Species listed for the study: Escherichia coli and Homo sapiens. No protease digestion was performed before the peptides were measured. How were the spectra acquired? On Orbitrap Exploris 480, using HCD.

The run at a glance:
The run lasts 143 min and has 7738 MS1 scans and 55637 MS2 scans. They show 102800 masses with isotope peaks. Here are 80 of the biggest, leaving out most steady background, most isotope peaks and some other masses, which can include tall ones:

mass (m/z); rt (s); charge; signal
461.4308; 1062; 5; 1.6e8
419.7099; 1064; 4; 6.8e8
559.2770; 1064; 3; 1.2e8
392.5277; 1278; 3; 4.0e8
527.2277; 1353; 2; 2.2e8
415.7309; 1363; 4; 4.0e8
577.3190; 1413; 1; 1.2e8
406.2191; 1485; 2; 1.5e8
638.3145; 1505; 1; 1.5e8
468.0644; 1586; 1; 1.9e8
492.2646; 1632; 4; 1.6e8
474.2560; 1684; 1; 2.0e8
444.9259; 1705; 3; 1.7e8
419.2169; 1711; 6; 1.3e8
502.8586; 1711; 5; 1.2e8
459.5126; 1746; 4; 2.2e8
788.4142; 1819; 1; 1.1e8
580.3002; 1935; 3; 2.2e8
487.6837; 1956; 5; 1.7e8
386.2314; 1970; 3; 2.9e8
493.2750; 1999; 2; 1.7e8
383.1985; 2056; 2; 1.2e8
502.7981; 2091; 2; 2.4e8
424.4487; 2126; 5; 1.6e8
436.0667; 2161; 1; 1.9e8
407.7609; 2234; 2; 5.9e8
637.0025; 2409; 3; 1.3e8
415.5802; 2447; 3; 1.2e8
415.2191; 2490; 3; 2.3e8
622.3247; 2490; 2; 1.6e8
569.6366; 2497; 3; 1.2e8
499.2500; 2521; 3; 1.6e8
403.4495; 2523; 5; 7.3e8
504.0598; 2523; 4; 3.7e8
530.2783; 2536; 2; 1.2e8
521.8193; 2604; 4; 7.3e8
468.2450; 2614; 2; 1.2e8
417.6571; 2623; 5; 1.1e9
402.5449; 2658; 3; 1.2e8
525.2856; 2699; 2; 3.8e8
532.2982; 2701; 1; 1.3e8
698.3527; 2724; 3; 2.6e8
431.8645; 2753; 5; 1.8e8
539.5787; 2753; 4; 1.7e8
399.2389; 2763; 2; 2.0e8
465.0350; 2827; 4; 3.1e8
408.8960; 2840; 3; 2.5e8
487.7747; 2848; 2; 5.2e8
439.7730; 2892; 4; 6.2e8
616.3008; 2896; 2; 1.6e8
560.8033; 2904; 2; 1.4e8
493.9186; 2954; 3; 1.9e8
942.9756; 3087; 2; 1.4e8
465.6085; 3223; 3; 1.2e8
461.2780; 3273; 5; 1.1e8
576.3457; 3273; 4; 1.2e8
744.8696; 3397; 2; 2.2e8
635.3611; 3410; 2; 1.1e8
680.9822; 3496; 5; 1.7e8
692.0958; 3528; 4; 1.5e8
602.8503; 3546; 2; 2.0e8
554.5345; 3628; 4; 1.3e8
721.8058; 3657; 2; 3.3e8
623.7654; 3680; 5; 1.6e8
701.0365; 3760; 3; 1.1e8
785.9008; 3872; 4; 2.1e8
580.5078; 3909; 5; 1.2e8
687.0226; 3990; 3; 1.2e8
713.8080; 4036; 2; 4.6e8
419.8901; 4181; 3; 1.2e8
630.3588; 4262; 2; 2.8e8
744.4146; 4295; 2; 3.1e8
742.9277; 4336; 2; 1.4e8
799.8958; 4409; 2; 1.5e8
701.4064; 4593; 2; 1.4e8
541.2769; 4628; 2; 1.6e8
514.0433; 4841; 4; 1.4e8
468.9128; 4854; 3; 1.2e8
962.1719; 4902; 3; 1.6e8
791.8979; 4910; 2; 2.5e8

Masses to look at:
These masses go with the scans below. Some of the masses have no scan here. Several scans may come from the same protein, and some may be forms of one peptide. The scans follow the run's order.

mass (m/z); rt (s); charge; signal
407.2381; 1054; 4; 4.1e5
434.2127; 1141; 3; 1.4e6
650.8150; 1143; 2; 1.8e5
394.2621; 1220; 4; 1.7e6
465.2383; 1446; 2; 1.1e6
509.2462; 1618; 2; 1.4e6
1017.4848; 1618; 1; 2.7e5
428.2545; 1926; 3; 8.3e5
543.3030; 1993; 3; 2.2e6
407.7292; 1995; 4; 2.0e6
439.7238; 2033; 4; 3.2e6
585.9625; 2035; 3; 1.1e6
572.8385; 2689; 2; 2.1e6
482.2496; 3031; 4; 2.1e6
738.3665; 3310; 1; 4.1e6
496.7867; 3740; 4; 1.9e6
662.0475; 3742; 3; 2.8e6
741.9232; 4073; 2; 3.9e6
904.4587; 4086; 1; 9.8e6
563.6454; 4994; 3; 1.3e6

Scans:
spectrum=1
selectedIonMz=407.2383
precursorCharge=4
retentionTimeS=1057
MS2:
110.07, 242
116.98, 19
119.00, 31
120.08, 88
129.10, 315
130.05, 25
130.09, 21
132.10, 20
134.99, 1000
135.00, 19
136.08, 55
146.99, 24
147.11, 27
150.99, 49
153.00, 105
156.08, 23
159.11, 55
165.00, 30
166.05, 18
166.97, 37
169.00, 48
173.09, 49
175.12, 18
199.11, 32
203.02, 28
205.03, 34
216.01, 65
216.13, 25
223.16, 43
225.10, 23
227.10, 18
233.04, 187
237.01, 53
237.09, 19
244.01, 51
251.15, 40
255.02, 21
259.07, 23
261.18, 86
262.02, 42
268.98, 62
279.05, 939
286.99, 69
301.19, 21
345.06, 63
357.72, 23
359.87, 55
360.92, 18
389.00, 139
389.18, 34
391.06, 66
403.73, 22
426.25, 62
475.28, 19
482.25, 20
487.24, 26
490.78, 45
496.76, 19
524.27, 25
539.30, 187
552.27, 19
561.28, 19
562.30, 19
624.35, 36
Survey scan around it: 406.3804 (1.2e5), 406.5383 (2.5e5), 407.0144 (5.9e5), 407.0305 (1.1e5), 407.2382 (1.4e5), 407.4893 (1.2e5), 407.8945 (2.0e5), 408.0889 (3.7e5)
Peaks accounted for:
Imm-H 110.07
y1 175.12
a2 223.16
b2 251.15
y6++ 357.72
y9+++ 359.87
y7++ 426.25
y8-NH3++ 482.25
y8++ 490.78
y9++ 539.30
y11++ 624.35
Leading candidate: HIKAVPEHAARLQR [95%]
From: Dynactin subunit 3 (DCTN3, O75935)

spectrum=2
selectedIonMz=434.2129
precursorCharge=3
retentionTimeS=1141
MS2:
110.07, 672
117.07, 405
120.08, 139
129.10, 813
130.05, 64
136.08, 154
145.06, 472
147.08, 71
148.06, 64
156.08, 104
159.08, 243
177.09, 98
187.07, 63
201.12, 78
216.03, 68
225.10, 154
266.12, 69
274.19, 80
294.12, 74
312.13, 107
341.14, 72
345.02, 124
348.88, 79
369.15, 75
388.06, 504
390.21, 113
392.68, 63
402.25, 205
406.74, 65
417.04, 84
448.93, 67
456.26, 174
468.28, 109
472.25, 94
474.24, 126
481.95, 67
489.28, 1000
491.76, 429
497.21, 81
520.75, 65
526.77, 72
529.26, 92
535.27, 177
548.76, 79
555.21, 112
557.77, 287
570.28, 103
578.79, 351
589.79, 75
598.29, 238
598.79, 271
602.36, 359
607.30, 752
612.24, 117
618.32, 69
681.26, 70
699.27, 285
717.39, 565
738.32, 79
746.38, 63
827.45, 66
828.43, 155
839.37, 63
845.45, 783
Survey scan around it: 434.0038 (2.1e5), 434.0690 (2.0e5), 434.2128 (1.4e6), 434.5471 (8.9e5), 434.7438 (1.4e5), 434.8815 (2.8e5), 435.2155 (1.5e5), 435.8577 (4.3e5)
Peaks accounted for:
Imm-H 110.07
a2 117.07
b2 145.06
internal LS 201.12
internal SH 225.10
internal HQ 266.12
y2 274.19
internal SSH-H2O 294.12
internal SSH 312.13
b7-H2O++ 341.14
internal GSSH 369.15
y3 402.25
y4-NH3 472.25
y4 489.28
y8++ 491.76
y9++ 535.27
y10-NH3++ 570.28
y10++ 578.79
y11-H2O++ 598.29
y11-NH3++ 598.79
y5 602.36
y11++ 607.30
b7-H2O 681.26
b7 699.27
y6 717.39
y7-NH3 828.43
y7 845.45
Leading candidate: SGSSHQDLSQRV [99%]
From: Ribose-phosphate pyrophosphokinase 2 (PRPS2, P11908)

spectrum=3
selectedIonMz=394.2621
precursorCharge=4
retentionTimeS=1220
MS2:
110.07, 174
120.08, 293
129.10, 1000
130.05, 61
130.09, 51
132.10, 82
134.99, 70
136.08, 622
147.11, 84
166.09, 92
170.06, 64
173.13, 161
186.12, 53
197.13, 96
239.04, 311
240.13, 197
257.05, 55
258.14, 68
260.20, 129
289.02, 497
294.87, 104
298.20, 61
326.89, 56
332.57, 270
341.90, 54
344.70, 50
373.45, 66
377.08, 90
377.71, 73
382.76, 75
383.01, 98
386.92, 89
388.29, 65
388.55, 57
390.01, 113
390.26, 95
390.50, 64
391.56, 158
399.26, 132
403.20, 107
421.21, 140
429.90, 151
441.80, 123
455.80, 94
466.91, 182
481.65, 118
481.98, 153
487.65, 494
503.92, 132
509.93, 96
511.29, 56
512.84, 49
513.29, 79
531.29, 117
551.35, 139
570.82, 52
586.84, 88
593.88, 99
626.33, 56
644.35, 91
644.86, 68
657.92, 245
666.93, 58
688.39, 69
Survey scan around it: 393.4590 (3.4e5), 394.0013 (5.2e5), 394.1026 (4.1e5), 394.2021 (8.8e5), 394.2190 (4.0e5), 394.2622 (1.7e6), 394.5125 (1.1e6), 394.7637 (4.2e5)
Peaks accounted for:
y1 132.10
Imm-Y 136.08
y2 260.20
b8+++ 341.90
y3 388.29
precursor-NH3++++ 390.01
b6-H2O++ 390.26
b6++ 399.26
b7++ 455.80
b11+++ 481.65
b11+++ isotope 481.98
y4 551.35
b9++ 593.88
b10++ 657.92
Leading candidate: KRERVKILYKKI [95%]
From: Dynactin subunit 3 (DCTN3, O75935)

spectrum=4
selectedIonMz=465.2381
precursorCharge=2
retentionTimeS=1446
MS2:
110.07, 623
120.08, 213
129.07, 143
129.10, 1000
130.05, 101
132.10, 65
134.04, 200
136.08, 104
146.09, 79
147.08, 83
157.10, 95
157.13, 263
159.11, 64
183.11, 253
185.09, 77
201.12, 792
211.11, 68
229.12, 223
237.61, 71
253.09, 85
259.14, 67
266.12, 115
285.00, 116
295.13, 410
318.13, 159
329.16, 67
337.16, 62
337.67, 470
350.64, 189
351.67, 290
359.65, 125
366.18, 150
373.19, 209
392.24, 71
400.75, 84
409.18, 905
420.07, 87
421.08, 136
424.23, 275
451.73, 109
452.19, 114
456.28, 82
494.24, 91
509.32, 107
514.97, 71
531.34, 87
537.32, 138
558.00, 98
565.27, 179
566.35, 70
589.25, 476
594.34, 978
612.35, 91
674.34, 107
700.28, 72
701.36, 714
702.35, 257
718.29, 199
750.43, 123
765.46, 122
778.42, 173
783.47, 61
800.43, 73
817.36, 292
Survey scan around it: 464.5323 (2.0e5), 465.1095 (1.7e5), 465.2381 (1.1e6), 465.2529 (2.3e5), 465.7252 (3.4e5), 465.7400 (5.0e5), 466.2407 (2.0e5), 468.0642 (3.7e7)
Peaks accounted for:
y1 134.04
a2 201.12
b2-H2O 211.11
b2 229.12
y3 318.13
b4-H2O 424.23
b5-H2O 537.32
b6-H2O 594.34
b6 612.35
y7 701.36
b8-H2O 778.42
Leading candidate: EVGRLGPSD [99%]
From: cAMP-dependent protein kinase type I-alpha regulatory subunit (PRKAR1A, P10644) (or a close relative)

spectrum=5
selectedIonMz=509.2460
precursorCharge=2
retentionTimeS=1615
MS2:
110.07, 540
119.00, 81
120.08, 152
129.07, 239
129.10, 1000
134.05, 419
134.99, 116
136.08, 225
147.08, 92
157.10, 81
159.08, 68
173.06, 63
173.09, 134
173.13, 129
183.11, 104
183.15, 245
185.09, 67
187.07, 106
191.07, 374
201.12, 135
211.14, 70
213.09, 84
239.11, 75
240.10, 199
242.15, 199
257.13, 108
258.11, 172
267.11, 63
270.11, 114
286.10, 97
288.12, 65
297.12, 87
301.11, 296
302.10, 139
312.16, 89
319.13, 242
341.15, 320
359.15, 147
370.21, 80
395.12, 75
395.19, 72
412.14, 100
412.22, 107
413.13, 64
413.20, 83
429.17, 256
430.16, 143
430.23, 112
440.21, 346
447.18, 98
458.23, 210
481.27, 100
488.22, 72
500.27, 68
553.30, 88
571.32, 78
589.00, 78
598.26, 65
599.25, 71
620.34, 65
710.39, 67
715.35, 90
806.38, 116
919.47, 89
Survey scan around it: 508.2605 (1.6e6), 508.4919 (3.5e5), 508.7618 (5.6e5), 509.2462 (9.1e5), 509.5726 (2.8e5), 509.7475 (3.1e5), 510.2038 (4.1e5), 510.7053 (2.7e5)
Peaks accounted for:
b2 129.07
y1 134.05
y2-H2O 173.06
y2 191.07
b3-H2O 240.10
b3 258.11
internal GET-H2O 270.11
internal GET 288.12
y3-H2O 301.11
y3-NH3 302.10
y3 319.13
b4-H2O 341.15
b4 359.15
internal IQQ 370.21
y4-H2O 429.17
y4-NH3 430.16
a5 430.23
b5-H2O 440.21
y4 447.18
b5 458.23
b6-H2O 553.30
b6 571.32
Leading candidate: AGETVIQQGD [99%]
From: cAMP-dependent protein kinase type I-alpha regulatory subunit (PRKAR1A, P10644)

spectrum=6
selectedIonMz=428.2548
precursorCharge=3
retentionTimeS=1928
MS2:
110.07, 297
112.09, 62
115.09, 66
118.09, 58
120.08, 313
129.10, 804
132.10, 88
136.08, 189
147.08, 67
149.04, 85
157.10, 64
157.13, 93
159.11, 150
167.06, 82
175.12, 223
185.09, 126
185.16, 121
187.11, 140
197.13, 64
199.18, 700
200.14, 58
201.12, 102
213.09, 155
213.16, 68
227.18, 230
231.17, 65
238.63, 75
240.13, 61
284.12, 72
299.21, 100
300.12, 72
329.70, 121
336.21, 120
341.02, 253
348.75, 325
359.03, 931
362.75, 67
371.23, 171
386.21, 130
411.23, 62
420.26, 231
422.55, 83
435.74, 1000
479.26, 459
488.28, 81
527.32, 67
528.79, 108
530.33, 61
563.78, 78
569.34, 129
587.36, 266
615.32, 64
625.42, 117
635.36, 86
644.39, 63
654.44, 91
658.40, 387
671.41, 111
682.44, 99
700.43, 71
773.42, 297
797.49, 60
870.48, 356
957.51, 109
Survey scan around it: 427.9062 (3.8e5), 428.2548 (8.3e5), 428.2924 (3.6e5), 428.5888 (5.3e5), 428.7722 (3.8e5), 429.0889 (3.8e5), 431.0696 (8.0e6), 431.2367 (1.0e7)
Peaks accounted for:
Imm-R-NH3 112.09
y1 118.09
a2 199.18
b2 227.18
internal PDA 284.12
internal SPD 300.12
y7++ 329.70
y9++ 435.74
y10++ 479.26
y11++ 528.79
y6 587.36
y7 658.40
y8 773.42
y9 870.48
y10 957.51
Leading candidate: IIVSPDAGGAKRV [99%]
From: Ribose-phosphate pyrophosphokinase 2 (PRPS2, P11908) (or a close relative)

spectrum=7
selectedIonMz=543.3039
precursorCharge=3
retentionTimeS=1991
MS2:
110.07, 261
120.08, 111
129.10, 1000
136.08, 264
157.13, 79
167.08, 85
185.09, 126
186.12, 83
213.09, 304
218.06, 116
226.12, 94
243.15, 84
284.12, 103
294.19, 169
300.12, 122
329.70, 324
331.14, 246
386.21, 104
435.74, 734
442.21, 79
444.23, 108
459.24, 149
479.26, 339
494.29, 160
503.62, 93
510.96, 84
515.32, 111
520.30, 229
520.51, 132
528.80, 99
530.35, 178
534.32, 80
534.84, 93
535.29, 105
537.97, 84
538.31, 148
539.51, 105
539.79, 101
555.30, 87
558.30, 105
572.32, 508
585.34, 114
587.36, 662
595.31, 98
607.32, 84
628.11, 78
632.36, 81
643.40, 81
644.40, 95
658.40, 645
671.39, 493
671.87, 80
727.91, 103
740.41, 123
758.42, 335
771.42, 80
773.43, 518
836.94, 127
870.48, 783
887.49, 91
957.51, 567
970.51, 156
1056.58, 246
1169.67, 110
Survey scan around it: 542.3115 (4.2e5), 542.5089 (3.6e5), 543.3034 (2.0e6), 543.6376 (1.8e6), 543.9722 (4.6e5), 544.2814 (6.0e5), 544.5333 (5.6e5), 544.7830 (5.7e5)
Relative to scan 6, the neutral mass is about 345.15 Da heavier. Shared peaks include that scan's y7, y7++, y8, y9, y9++, y10, y10++ and y11++. Moved by the same mass: that scan's b2 to 572.32 (b5 here).
Peaks accounted for:
internal SP-H2O 167.08
internal SP 185.09
internal PD 213.09
internal NC 218.06
b2-NH3 226.12
b2 243.15
internal PDA 284.12
y6++ 294.19
internal SPD 300.12
y7++ 329.70
internal NCI 331.14
y9++ 435.74
b4-NH3 442.21
internal NCII 444.23
b4 459.24
y10++ 479.26
y11++ 528.80
y5 530.35
b5-NH3 555.30
b5 572.32
y12++ 585.34
y6 587.36
a6 643.40
y7 658.40
b6 671.39
b7-H2O 740.41
b7 758.42
y8 773.43
y9 870.48
y10 957.51
b9 970.51
y11 1056.58
y12 1169.67
Leading candidate: KNCIIVSPDAGGAKRV [99%]
From: Ribose-phosphate pyrophosphokinase 2 (PRPS2, P11908) (or a close relative)

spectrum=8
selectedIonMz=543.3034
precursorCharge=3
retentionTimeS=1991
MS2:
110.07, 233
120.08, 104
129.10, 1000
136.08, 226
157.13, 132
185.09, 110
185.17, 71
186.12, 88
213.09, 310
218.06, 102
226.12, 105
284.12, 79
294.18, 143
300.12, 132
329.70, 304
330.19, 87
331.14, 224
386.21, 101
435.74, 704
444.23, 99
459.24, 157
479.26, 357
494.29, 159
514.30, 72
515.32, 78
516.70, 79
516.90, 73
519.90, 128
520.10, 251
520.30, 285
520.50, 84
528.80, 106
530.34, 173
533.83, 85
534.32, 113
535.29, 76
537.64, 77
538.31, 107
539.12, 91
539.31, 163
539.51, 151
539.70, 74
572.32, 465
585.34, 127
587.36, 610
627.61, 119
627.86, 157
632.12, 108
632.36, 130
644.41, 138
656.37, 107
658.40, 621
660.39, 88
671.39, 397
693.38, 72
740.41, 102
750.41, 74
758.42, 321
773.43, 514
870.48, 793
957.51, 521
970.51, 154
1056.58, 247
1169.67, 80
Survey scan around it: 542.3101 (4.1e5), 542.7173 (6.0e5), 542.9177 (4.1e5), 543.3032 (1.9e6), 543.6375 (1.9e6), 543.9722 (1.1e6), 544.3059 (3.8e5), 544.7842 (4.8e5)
The same precursor as scan 7 and at about the same time. Shared peaks include that scan's y9, y9++, y10, y10++, y11, y11++, y12 and y12++.
Peaks accounted for:
internal SP 185.09
internal PD 213.09
internal NC 218.06
b2-NH3 226.12
internal PDA 284.12
y6++ 294.18
internal SPD 300.12
y7++ 329.70
internal NCI 331.14
y9++ 435.74
internal NCII 444.23
b4 459.24
y10++ 479.26
y11++ 528.80
y5 530.34
b5 572.32
y12++ 585.34
y6 587.36
y7 658.40
b6 671.39
y14++ 693.38
b7-H2O 740.41
y15++ 750.41
b7 758.42
y8 773.43
y9 870.48
y10 957.51
b9 970.51
y11 1056.58
y12 1169.67
Leading candidate: KNCIIVSPDAGGAKRV [99%]
From: Ribose-phosphate pyrophosphokinase 2 (PRPS2, P11908) (or a close relative)

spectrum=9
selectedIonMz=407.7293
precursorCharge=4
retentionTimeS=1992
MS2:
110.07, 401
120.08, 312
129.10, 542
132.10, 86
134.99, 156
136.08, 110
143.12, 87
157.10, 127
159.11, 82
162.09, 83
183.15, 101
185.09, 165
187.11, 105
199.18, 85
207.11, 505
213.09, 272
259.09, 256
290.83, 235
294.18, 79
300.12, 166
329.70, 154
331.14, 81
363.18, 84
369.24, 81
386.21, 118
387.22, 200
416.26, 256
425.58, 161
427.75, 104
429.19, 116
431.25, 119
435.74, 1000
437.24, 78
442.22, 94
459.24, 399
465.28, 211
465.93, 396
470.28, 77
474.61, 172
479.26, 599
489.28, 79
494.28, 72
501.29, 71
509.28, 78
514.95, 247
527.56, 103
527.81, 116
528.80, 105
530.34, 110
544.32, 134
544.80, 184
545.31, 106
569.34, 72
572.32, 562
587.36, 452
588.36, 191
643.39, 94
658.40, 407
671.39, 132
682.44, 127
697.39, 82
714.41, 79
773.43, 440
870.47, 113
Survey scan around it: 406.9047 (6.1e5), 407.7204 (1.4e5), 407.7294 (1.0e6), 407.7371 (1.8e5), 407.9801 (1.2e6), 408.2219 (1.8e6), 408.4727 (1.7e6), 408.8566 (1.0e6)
Same neutral mass as scan 8, in a different charge state and at about the same time. Recurring here: that scan's y6++, y7, y7++, y8, y9, y9++, y10++ and y11++.
Peaks accounted for:
internal SP-CO 157.10
internal VS-CO 159.11
internal SP 185.09
internal VS 187.11
internal PD 213.09
y9+++ 290.83
y6++ 294.18
internal SPD 300.12
y7++ 329.70
internal NCI 331.14
y8++ 387.22
a4 431.25
y9++ 435.74
b4-NH3 442.22
b4 459.24
y10++ 479.26
y11++ 528.80
y5 530.34
a5 544.32
b5 572.32
y6 587.36
y7 658.40
b6 671.39
y8 773.43
y9 870.47
Leading candidate: KNCIIVSPDAGGAKRV [99%]
From: Ribose-phosphate pyrophosphokinase 2 (PRPS2, P11908) (or a close relative)

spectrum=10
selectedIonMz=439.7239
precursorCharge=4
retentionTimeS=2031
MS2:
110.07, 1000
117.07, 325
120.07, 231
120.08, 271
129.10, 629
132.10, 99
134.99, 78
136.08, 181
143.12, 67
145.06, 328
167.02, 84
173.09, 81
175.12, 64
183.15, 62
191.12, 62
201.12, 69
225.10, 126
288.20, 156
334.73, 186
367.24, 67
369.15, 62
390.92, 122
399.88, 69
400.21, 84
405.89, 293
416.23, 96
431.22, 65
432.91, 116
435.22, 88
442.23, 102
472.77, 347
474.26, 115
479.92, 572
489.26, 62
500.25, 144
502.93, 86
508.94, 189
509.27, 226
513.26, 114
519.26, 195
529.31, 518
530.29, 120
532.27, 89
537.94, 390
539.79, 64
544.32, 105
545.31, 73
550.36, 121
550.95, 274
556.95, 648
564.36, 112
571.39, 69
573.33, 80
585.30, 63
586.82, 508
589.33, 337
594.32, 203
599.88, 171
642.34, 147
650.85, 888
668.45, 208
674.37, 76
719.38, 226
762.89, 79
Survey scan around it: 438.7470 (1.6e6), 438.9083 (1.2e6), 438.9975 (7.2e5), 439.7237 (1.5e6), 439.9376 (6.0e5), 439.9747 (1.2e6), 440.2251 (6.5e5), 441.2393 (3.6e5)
Relative to scan 2, this peptide measures about 455.25 Da heavier. Recurring here: scan 2's b2. Moved by the same mass, divided by the ion's charge: that scan's y8++ to 719.38 (y12++ here), y9++ to 762.89 (y13++ here).
Peaks accounted for:
Imm-H 110.07
a2 117.07
y1 132.10
b2 145.06
internal LS 201.12
internal SH 225.10
y2 288.20
internal GSSH 369.15
precursor-H2O++++ 435.22
y8++ 472.77
y12+++ 479.92
y13+++ 508.94
y13+++ isotope 509.27
y9++ 529.31
y14+++ 537.94
y15+++ 556.95
y5 573.33
y10++ 586.82
y11-NH3++ 642.34
y11++ 650.85
y12++ 719.38
y13++ 762.89
Leading candidate: SGSSHQDLSQRVADRL [99%]
From: Ribose-phosphate pyrophosphokinase 2 (PRPS2, P11908)

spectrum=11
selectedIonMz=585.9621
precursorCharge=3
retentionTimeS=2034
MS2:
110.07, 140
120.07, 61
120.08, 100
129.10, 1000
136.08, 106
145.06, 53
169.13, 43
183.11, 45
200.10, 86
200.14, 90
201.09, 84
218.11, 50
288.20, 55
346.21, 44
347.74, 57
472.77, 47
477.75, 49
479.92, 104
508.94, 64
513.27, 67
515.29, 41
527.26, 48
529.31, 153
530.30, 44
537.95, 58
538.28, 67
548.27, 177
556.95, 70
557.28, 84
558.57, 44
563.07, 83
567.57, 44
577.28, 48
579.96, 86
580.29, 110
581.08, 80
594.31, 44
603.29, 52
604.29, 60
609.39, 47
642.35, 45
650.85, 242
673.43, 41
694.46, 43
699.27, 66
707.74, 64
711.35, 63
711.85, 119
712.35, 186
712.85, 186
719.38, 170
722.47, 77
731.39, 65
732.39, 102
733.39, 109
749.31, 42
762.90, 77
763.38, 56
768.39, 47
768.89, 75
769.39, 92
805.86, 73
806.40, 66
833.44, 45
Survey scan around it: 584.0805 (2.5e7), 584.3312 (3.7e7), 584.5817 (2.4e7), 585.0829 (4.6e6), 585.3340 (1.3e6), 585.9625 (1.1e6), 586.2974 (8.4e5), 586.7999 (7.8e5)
The same neutral mass as scan 10, in a different charge state and at about the same time. The peaks in common include scan 10's y8++, y9++, y11++, y12++, y13++, y13+++, y14+++ and y15+++.
Peaks accounted for:
Imm-H 110.07
b2 145.06
y2 288.20
y8++ 472.77
y13+++ 508.94
y9++ 529.31
y14+++ 537.95
y14+++ isotope 538.28
y15+++ 556.95
y15+++ isotope 557.28
precursor-H2O+++ 579.96
precursor-NH3+++ 580.29
y11-NH3++ 642.35
y11++ 650.85
b7 699.27
y12++ 719.38
y13++ 762.90
Leading candidate: SGSSHQDLSQRVADRL [90%]
From: Ribose-phosphate pyrophosphokinase 2 (PRPS2, P11908)

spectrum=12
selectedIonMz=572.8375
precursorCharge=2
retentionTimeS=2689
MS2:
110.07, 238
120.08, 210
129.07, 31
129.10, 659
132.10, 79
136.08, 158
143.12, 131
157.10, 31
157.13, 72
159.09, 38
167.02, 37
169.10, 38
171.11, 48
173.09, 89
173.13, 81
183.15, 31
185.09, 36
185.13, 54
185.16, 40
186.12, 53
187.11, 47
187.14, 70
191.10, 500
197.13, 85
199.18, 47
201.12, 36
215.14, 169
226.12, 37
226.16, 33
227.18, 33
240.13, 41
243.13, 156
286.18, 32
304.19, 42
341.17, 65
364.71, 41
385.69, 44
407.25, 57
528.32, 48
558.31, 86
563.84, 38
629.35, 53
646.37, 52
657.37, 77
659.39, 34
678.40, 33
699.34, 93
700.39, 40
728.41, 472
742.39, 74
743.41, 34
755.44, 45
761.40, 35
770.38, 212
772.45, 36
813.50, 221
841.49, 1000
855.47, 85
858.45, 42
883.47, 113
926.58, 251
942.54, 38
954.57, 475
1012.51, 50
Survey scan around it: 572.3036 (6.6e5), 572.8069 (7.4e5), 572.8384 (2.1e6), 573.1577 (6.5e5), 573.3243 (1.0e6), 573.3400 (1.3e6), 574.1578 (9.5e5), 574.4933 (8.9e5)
Peaks accounted for:
b2 129.07
internal GV-CO 129.10
internal VA-CO 143.12
internal GV 157.10
internal AI-CO 157.13
internal VS-H2O 169.10
internal VA 171.11
y2-H2O 173.09
internal AI 185.13
internal VS 187.11
internal IT-CO 187.14
y2 191.10
internal IT-H2O 197.13
internal II-CO 199.18
internal IT 215.14
internal II 227.18
y3-H2O 286.18
y3 304.19
b8++ 364.71
b11++ 528.32
precursor-H2O++ 563.84
b7 657.37
b8 728.41
a9 813.50
b9 841.49
a10 926.58
b10 954.57
Leading candidate: AGVSRSVAIITA [98%]
From: Dual specificity protein phosphatase 12 (DUSP12, Q9UNI6)

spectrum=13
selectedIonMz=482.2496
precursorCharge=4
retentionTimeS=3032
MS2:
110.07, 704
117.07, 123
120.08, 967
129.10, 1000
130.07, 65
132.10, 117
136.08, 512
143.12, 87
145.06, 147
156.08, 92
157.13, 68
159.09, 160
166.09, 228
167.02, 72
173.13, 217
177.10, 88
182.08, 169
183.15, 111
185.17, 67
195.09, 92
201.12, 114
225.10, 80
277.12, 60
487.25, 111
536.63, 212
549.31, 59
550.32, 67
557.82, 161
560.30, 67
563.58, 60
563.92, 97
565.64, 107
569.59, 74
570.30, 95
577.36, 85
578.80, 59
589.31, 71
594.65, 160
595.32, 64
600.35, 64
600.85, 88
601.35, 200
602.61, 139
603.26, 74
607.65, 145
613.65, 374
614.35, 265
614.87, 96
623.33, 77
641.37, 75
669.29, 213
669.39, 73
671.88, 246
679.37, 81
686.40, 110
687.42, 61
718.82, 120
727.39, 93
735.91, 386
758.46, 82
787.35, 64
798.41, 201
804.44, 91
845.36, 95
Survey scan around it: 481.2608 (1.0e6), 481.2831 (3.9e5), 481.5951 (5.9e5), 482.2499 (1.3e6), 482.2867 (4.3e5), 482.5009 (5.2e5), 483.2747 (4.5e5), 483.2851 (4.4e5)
Relative to scan 10, the neutral mass is about 170.10 Da heavier. The peaks in common include that scan's b2 and y1. Moved by the same mass, divided by the ion's charge: scan 10's y8++ to 557.82 (y10++ here), y10++ to 671.88 (y12++ here), y11++ to 735.91 (y13++ here), y12++ to 804.44 (y14++ here), y12+++ to 536.63 (y14+++ here).
Peaks accounted for:
Imm-H 110.07
a2 117.07
y1 132.10
b2 145.06
y14+++ 536.63
y10-NH3++ 549.31
y10++ 557.82
y15+++ 565.64
y16+++ 594.65
y17+++ 613.65
y12++ 671.88
y13-NH3++ 727.39
y13++ 735.91
y14++ 804.44
Leading candidate: SGSSHQDLSQRVADRLGL [90%]
From: Ribose-phosphate pyrophosphokinase 2 (PRPS2, P11908)

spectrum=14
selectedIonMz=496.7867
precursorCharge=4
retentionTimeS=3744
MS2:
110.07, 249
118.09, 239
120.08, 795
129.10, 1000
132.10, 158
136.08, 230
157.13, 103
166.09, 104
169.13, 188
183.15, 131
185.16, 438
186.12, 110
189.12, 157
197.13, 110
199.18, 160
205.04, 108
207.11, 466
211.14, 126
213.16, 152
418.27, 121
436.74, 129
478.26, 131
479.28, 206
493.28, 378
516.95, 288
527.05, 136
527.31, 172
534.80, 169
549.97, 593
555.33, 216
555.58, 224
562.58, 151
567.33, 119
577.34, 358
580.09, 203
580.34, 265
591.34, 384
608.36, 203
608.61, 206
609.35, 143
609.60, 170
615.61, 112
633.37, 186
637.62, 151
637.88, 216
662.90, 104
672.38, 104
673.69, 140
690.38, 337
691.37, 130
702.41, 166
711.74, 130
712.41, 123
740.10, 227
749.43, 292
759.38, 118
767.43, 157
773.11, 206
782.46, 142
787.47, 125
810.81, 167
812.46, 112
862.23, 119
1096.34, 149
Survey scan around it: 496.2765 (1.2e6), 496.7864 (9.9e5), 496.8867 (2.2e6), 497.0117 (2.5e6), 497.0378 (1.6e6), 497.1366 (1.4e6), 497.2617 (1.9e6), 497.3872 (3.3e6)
Peaks accounted for:
b2-NH3++ 120.08
y1 132.10
y4 418.27
b7++ 436.74
b8++ 493.28
b10++ 591.34
y7 690.38
b6 759.38
Leading candidate: RVDEMKILPVLGSQTGKI [90%]
From: Dual specificity protein phosphatase 12 (DUSP12, Q9UNI6)

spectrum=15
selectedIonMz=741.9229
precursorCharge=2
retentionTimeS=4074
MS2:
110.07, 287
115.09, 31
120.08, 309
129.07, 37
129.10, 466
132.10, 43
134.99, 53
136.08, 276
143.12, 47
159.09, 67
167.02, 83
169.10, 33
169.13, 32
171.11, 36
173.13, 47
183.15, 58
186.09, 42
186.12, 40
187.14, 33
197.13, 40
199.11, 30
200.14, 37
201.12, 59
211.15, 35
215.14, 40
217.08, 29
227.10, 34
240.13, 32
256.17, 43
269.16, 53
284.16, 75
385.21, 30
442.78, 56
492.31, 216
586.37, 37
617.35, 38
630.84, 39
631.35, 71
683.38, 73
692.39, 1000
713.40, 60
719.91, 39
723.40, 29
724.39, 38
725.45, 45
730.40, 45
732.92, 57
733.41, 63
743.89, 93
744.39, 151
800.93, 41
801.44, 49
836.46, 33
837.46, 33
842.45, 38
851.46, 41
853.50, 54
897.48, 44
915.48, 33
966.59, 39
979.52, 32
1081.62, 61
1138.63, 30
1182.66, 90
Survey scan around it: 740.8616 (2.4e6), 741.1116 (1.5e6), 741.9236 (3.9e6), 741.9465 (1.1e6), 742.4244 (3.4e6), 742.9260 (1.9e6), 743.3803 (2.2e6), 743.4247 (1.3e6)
Peaks accounted for:
a3 256.17
b3 284.16
b4 385.21
y8++ 492.31
y5 586.37
b12++ 683.38
y6-NH3 725.45
precursor-H2O++ 732.92
precursor-NH3++ 733.41
y7-NH3 853.50
b8 897.48
y8-NH3 966.59
y9-NH3 1081.62
b10 1138.63
y10-NH3 1182.66
Leading candidate: [Acetyl]-AGLTDLQRLQARV [98%]
From: Dynactin subunit 3 (DCTN3, O75935)

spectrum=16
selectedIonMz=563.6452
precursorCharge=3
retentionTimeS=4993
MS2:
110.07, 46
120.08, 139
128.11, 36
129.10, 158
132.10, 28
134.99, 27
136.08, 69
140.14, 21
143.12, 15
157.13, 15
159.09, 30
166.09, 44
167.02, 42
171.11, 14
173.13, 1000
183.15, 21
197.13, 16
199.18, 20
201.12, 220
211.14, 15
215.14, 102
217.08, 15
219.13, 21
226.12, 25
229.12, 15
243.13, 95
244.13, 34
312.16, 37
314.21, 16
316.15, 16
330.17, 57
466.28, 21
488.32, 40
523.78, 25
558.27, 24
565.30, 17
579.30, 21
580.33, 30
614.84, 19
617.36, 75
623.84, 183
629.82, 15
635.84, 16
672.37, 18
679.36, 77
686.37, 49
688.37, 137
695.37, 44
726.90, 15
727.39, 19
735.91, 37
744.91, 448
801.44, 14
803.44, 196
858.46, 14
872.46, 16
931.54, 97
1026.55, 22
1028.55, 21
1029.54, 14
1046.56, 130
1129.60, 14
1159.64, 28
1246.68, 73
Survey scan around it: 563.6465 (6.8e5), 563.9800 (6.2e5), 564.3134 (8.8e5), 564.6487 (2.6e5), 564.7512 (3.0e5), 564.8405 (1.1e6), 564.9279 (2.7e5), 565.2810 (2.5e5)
Peaks accounted for:
Imm-W 159.09
a2 173.13
internal LT-H2O 197.13
b2 201.12
internal LT 215.14
internal ES 217.08
y2 219.13
internal LD 229.12
internal LE 243.13
internal DK 244.13
internal LES-H2O 312.16
b3 314.21
internal SLD 316.15
internal LES 330.17
y7++ 466.28
y4 488.32
y8++ 523.78
y9++ 580.33
y10-H2O++ 614.84
y5 617.36
y10++ 623.84
b11++ 679.36
y11++ 688.37
b12-H2O++ 726.90
b12-NH3++ 727.39
b12++ 735.91
y12++ 744.91
y13++ 801.44
y6 803.44
y7 931.54
y8-H2O 1028.55
y8-NH3 1029.54
y8 1046.56
y9 1159.64
y10 1246.68
Leading candidate: SILESLDKWERLTV [99%]
From: cAMP-dependent protein kinase type I-alpha regulatory subunit (PRKAR1A, P10644)

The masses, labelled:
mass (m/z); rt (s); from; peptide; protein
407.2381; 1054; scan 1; HIKAVPEHAARLQR; DCTN3
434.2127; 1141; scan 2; SGSSHQDLSQRV; PRPS2
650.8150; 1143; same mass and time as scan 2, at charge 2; SGSSHQDLSQRV; PRPS2
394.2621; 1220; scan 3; KRERVKILYKKI; DCTN3
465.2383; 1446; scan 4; EVGRLGPSD; PRKAR1A (or a close relative)
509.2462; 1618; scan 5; AGETVIQQGD; PRKAR1A
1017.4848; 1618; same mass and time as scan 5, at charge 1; AGETVIQQGD; PRKAR1A
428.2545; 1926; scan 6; IIVSPDAGGAKRV; PRPS2 (or a close relative)
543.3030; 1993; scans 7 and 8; KNCIIVSPDAGGAKRV; PRPS2 (or a close relative)
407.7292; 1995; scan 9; KNCIIVSPDAGGAKRV; PRPS2 (or a close relative)
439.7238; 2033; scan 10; SGSSHQDLSQRVADRL; PRPS2
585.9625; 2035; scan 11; SGSSHQDLSQRVADRL; PRPS2
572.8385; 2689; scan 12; AGVSRSVAIITA; DUSP12
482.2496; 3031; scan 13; SGSSHQDLSQRVADRLGL; PRPS2
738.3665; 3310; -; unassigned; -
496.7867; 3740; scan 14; RVDEMKILPVLGSQTGKI; DUSP12
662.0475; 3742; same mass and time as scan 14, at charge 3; RVDEMKILPVLGSQTGKI; DUSP12
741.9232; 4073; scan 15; [Acetyl]-AGLTDLQRLQARV; DCTN3
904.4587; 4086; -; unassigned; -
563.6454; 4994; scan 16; SILESLDKWERLTV; PRKAR1A

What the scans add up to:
- Scans 1, 3 and 15: 3 peptides of Dynactin subunit 3 (DCTN3, O75935). These scans cover residues 2-14, 50-61 and 115-128 of its 186 residues.
- Scans 2, 6, 7, 8, 9, 10, 11 and 13: 5 peptides of Ribose-phosphate pyrophosphokinase 2 (PRPS2, P11908). These scans cover residues 8-25 and 163-178 of its 318 residues. 2 of the peptides could also come from a close relative.
- Scans 4, 5 and 16: 3 peptides of cAMP-dependent protein kinase type I-alpha regulatory subunit (PRKAR1A, P10644). These scans cover residues 160-169, 254-267 and 314-322 of its 381 residues. 1 of the peptides could also come from a close relative.
- Scans 12 and 14: 2 peptides of Dual specificity protein phosphatase 12 (DUSP12, Q9UNI6). These scans cover residues 117-128 and 323-340 of its 340 residues.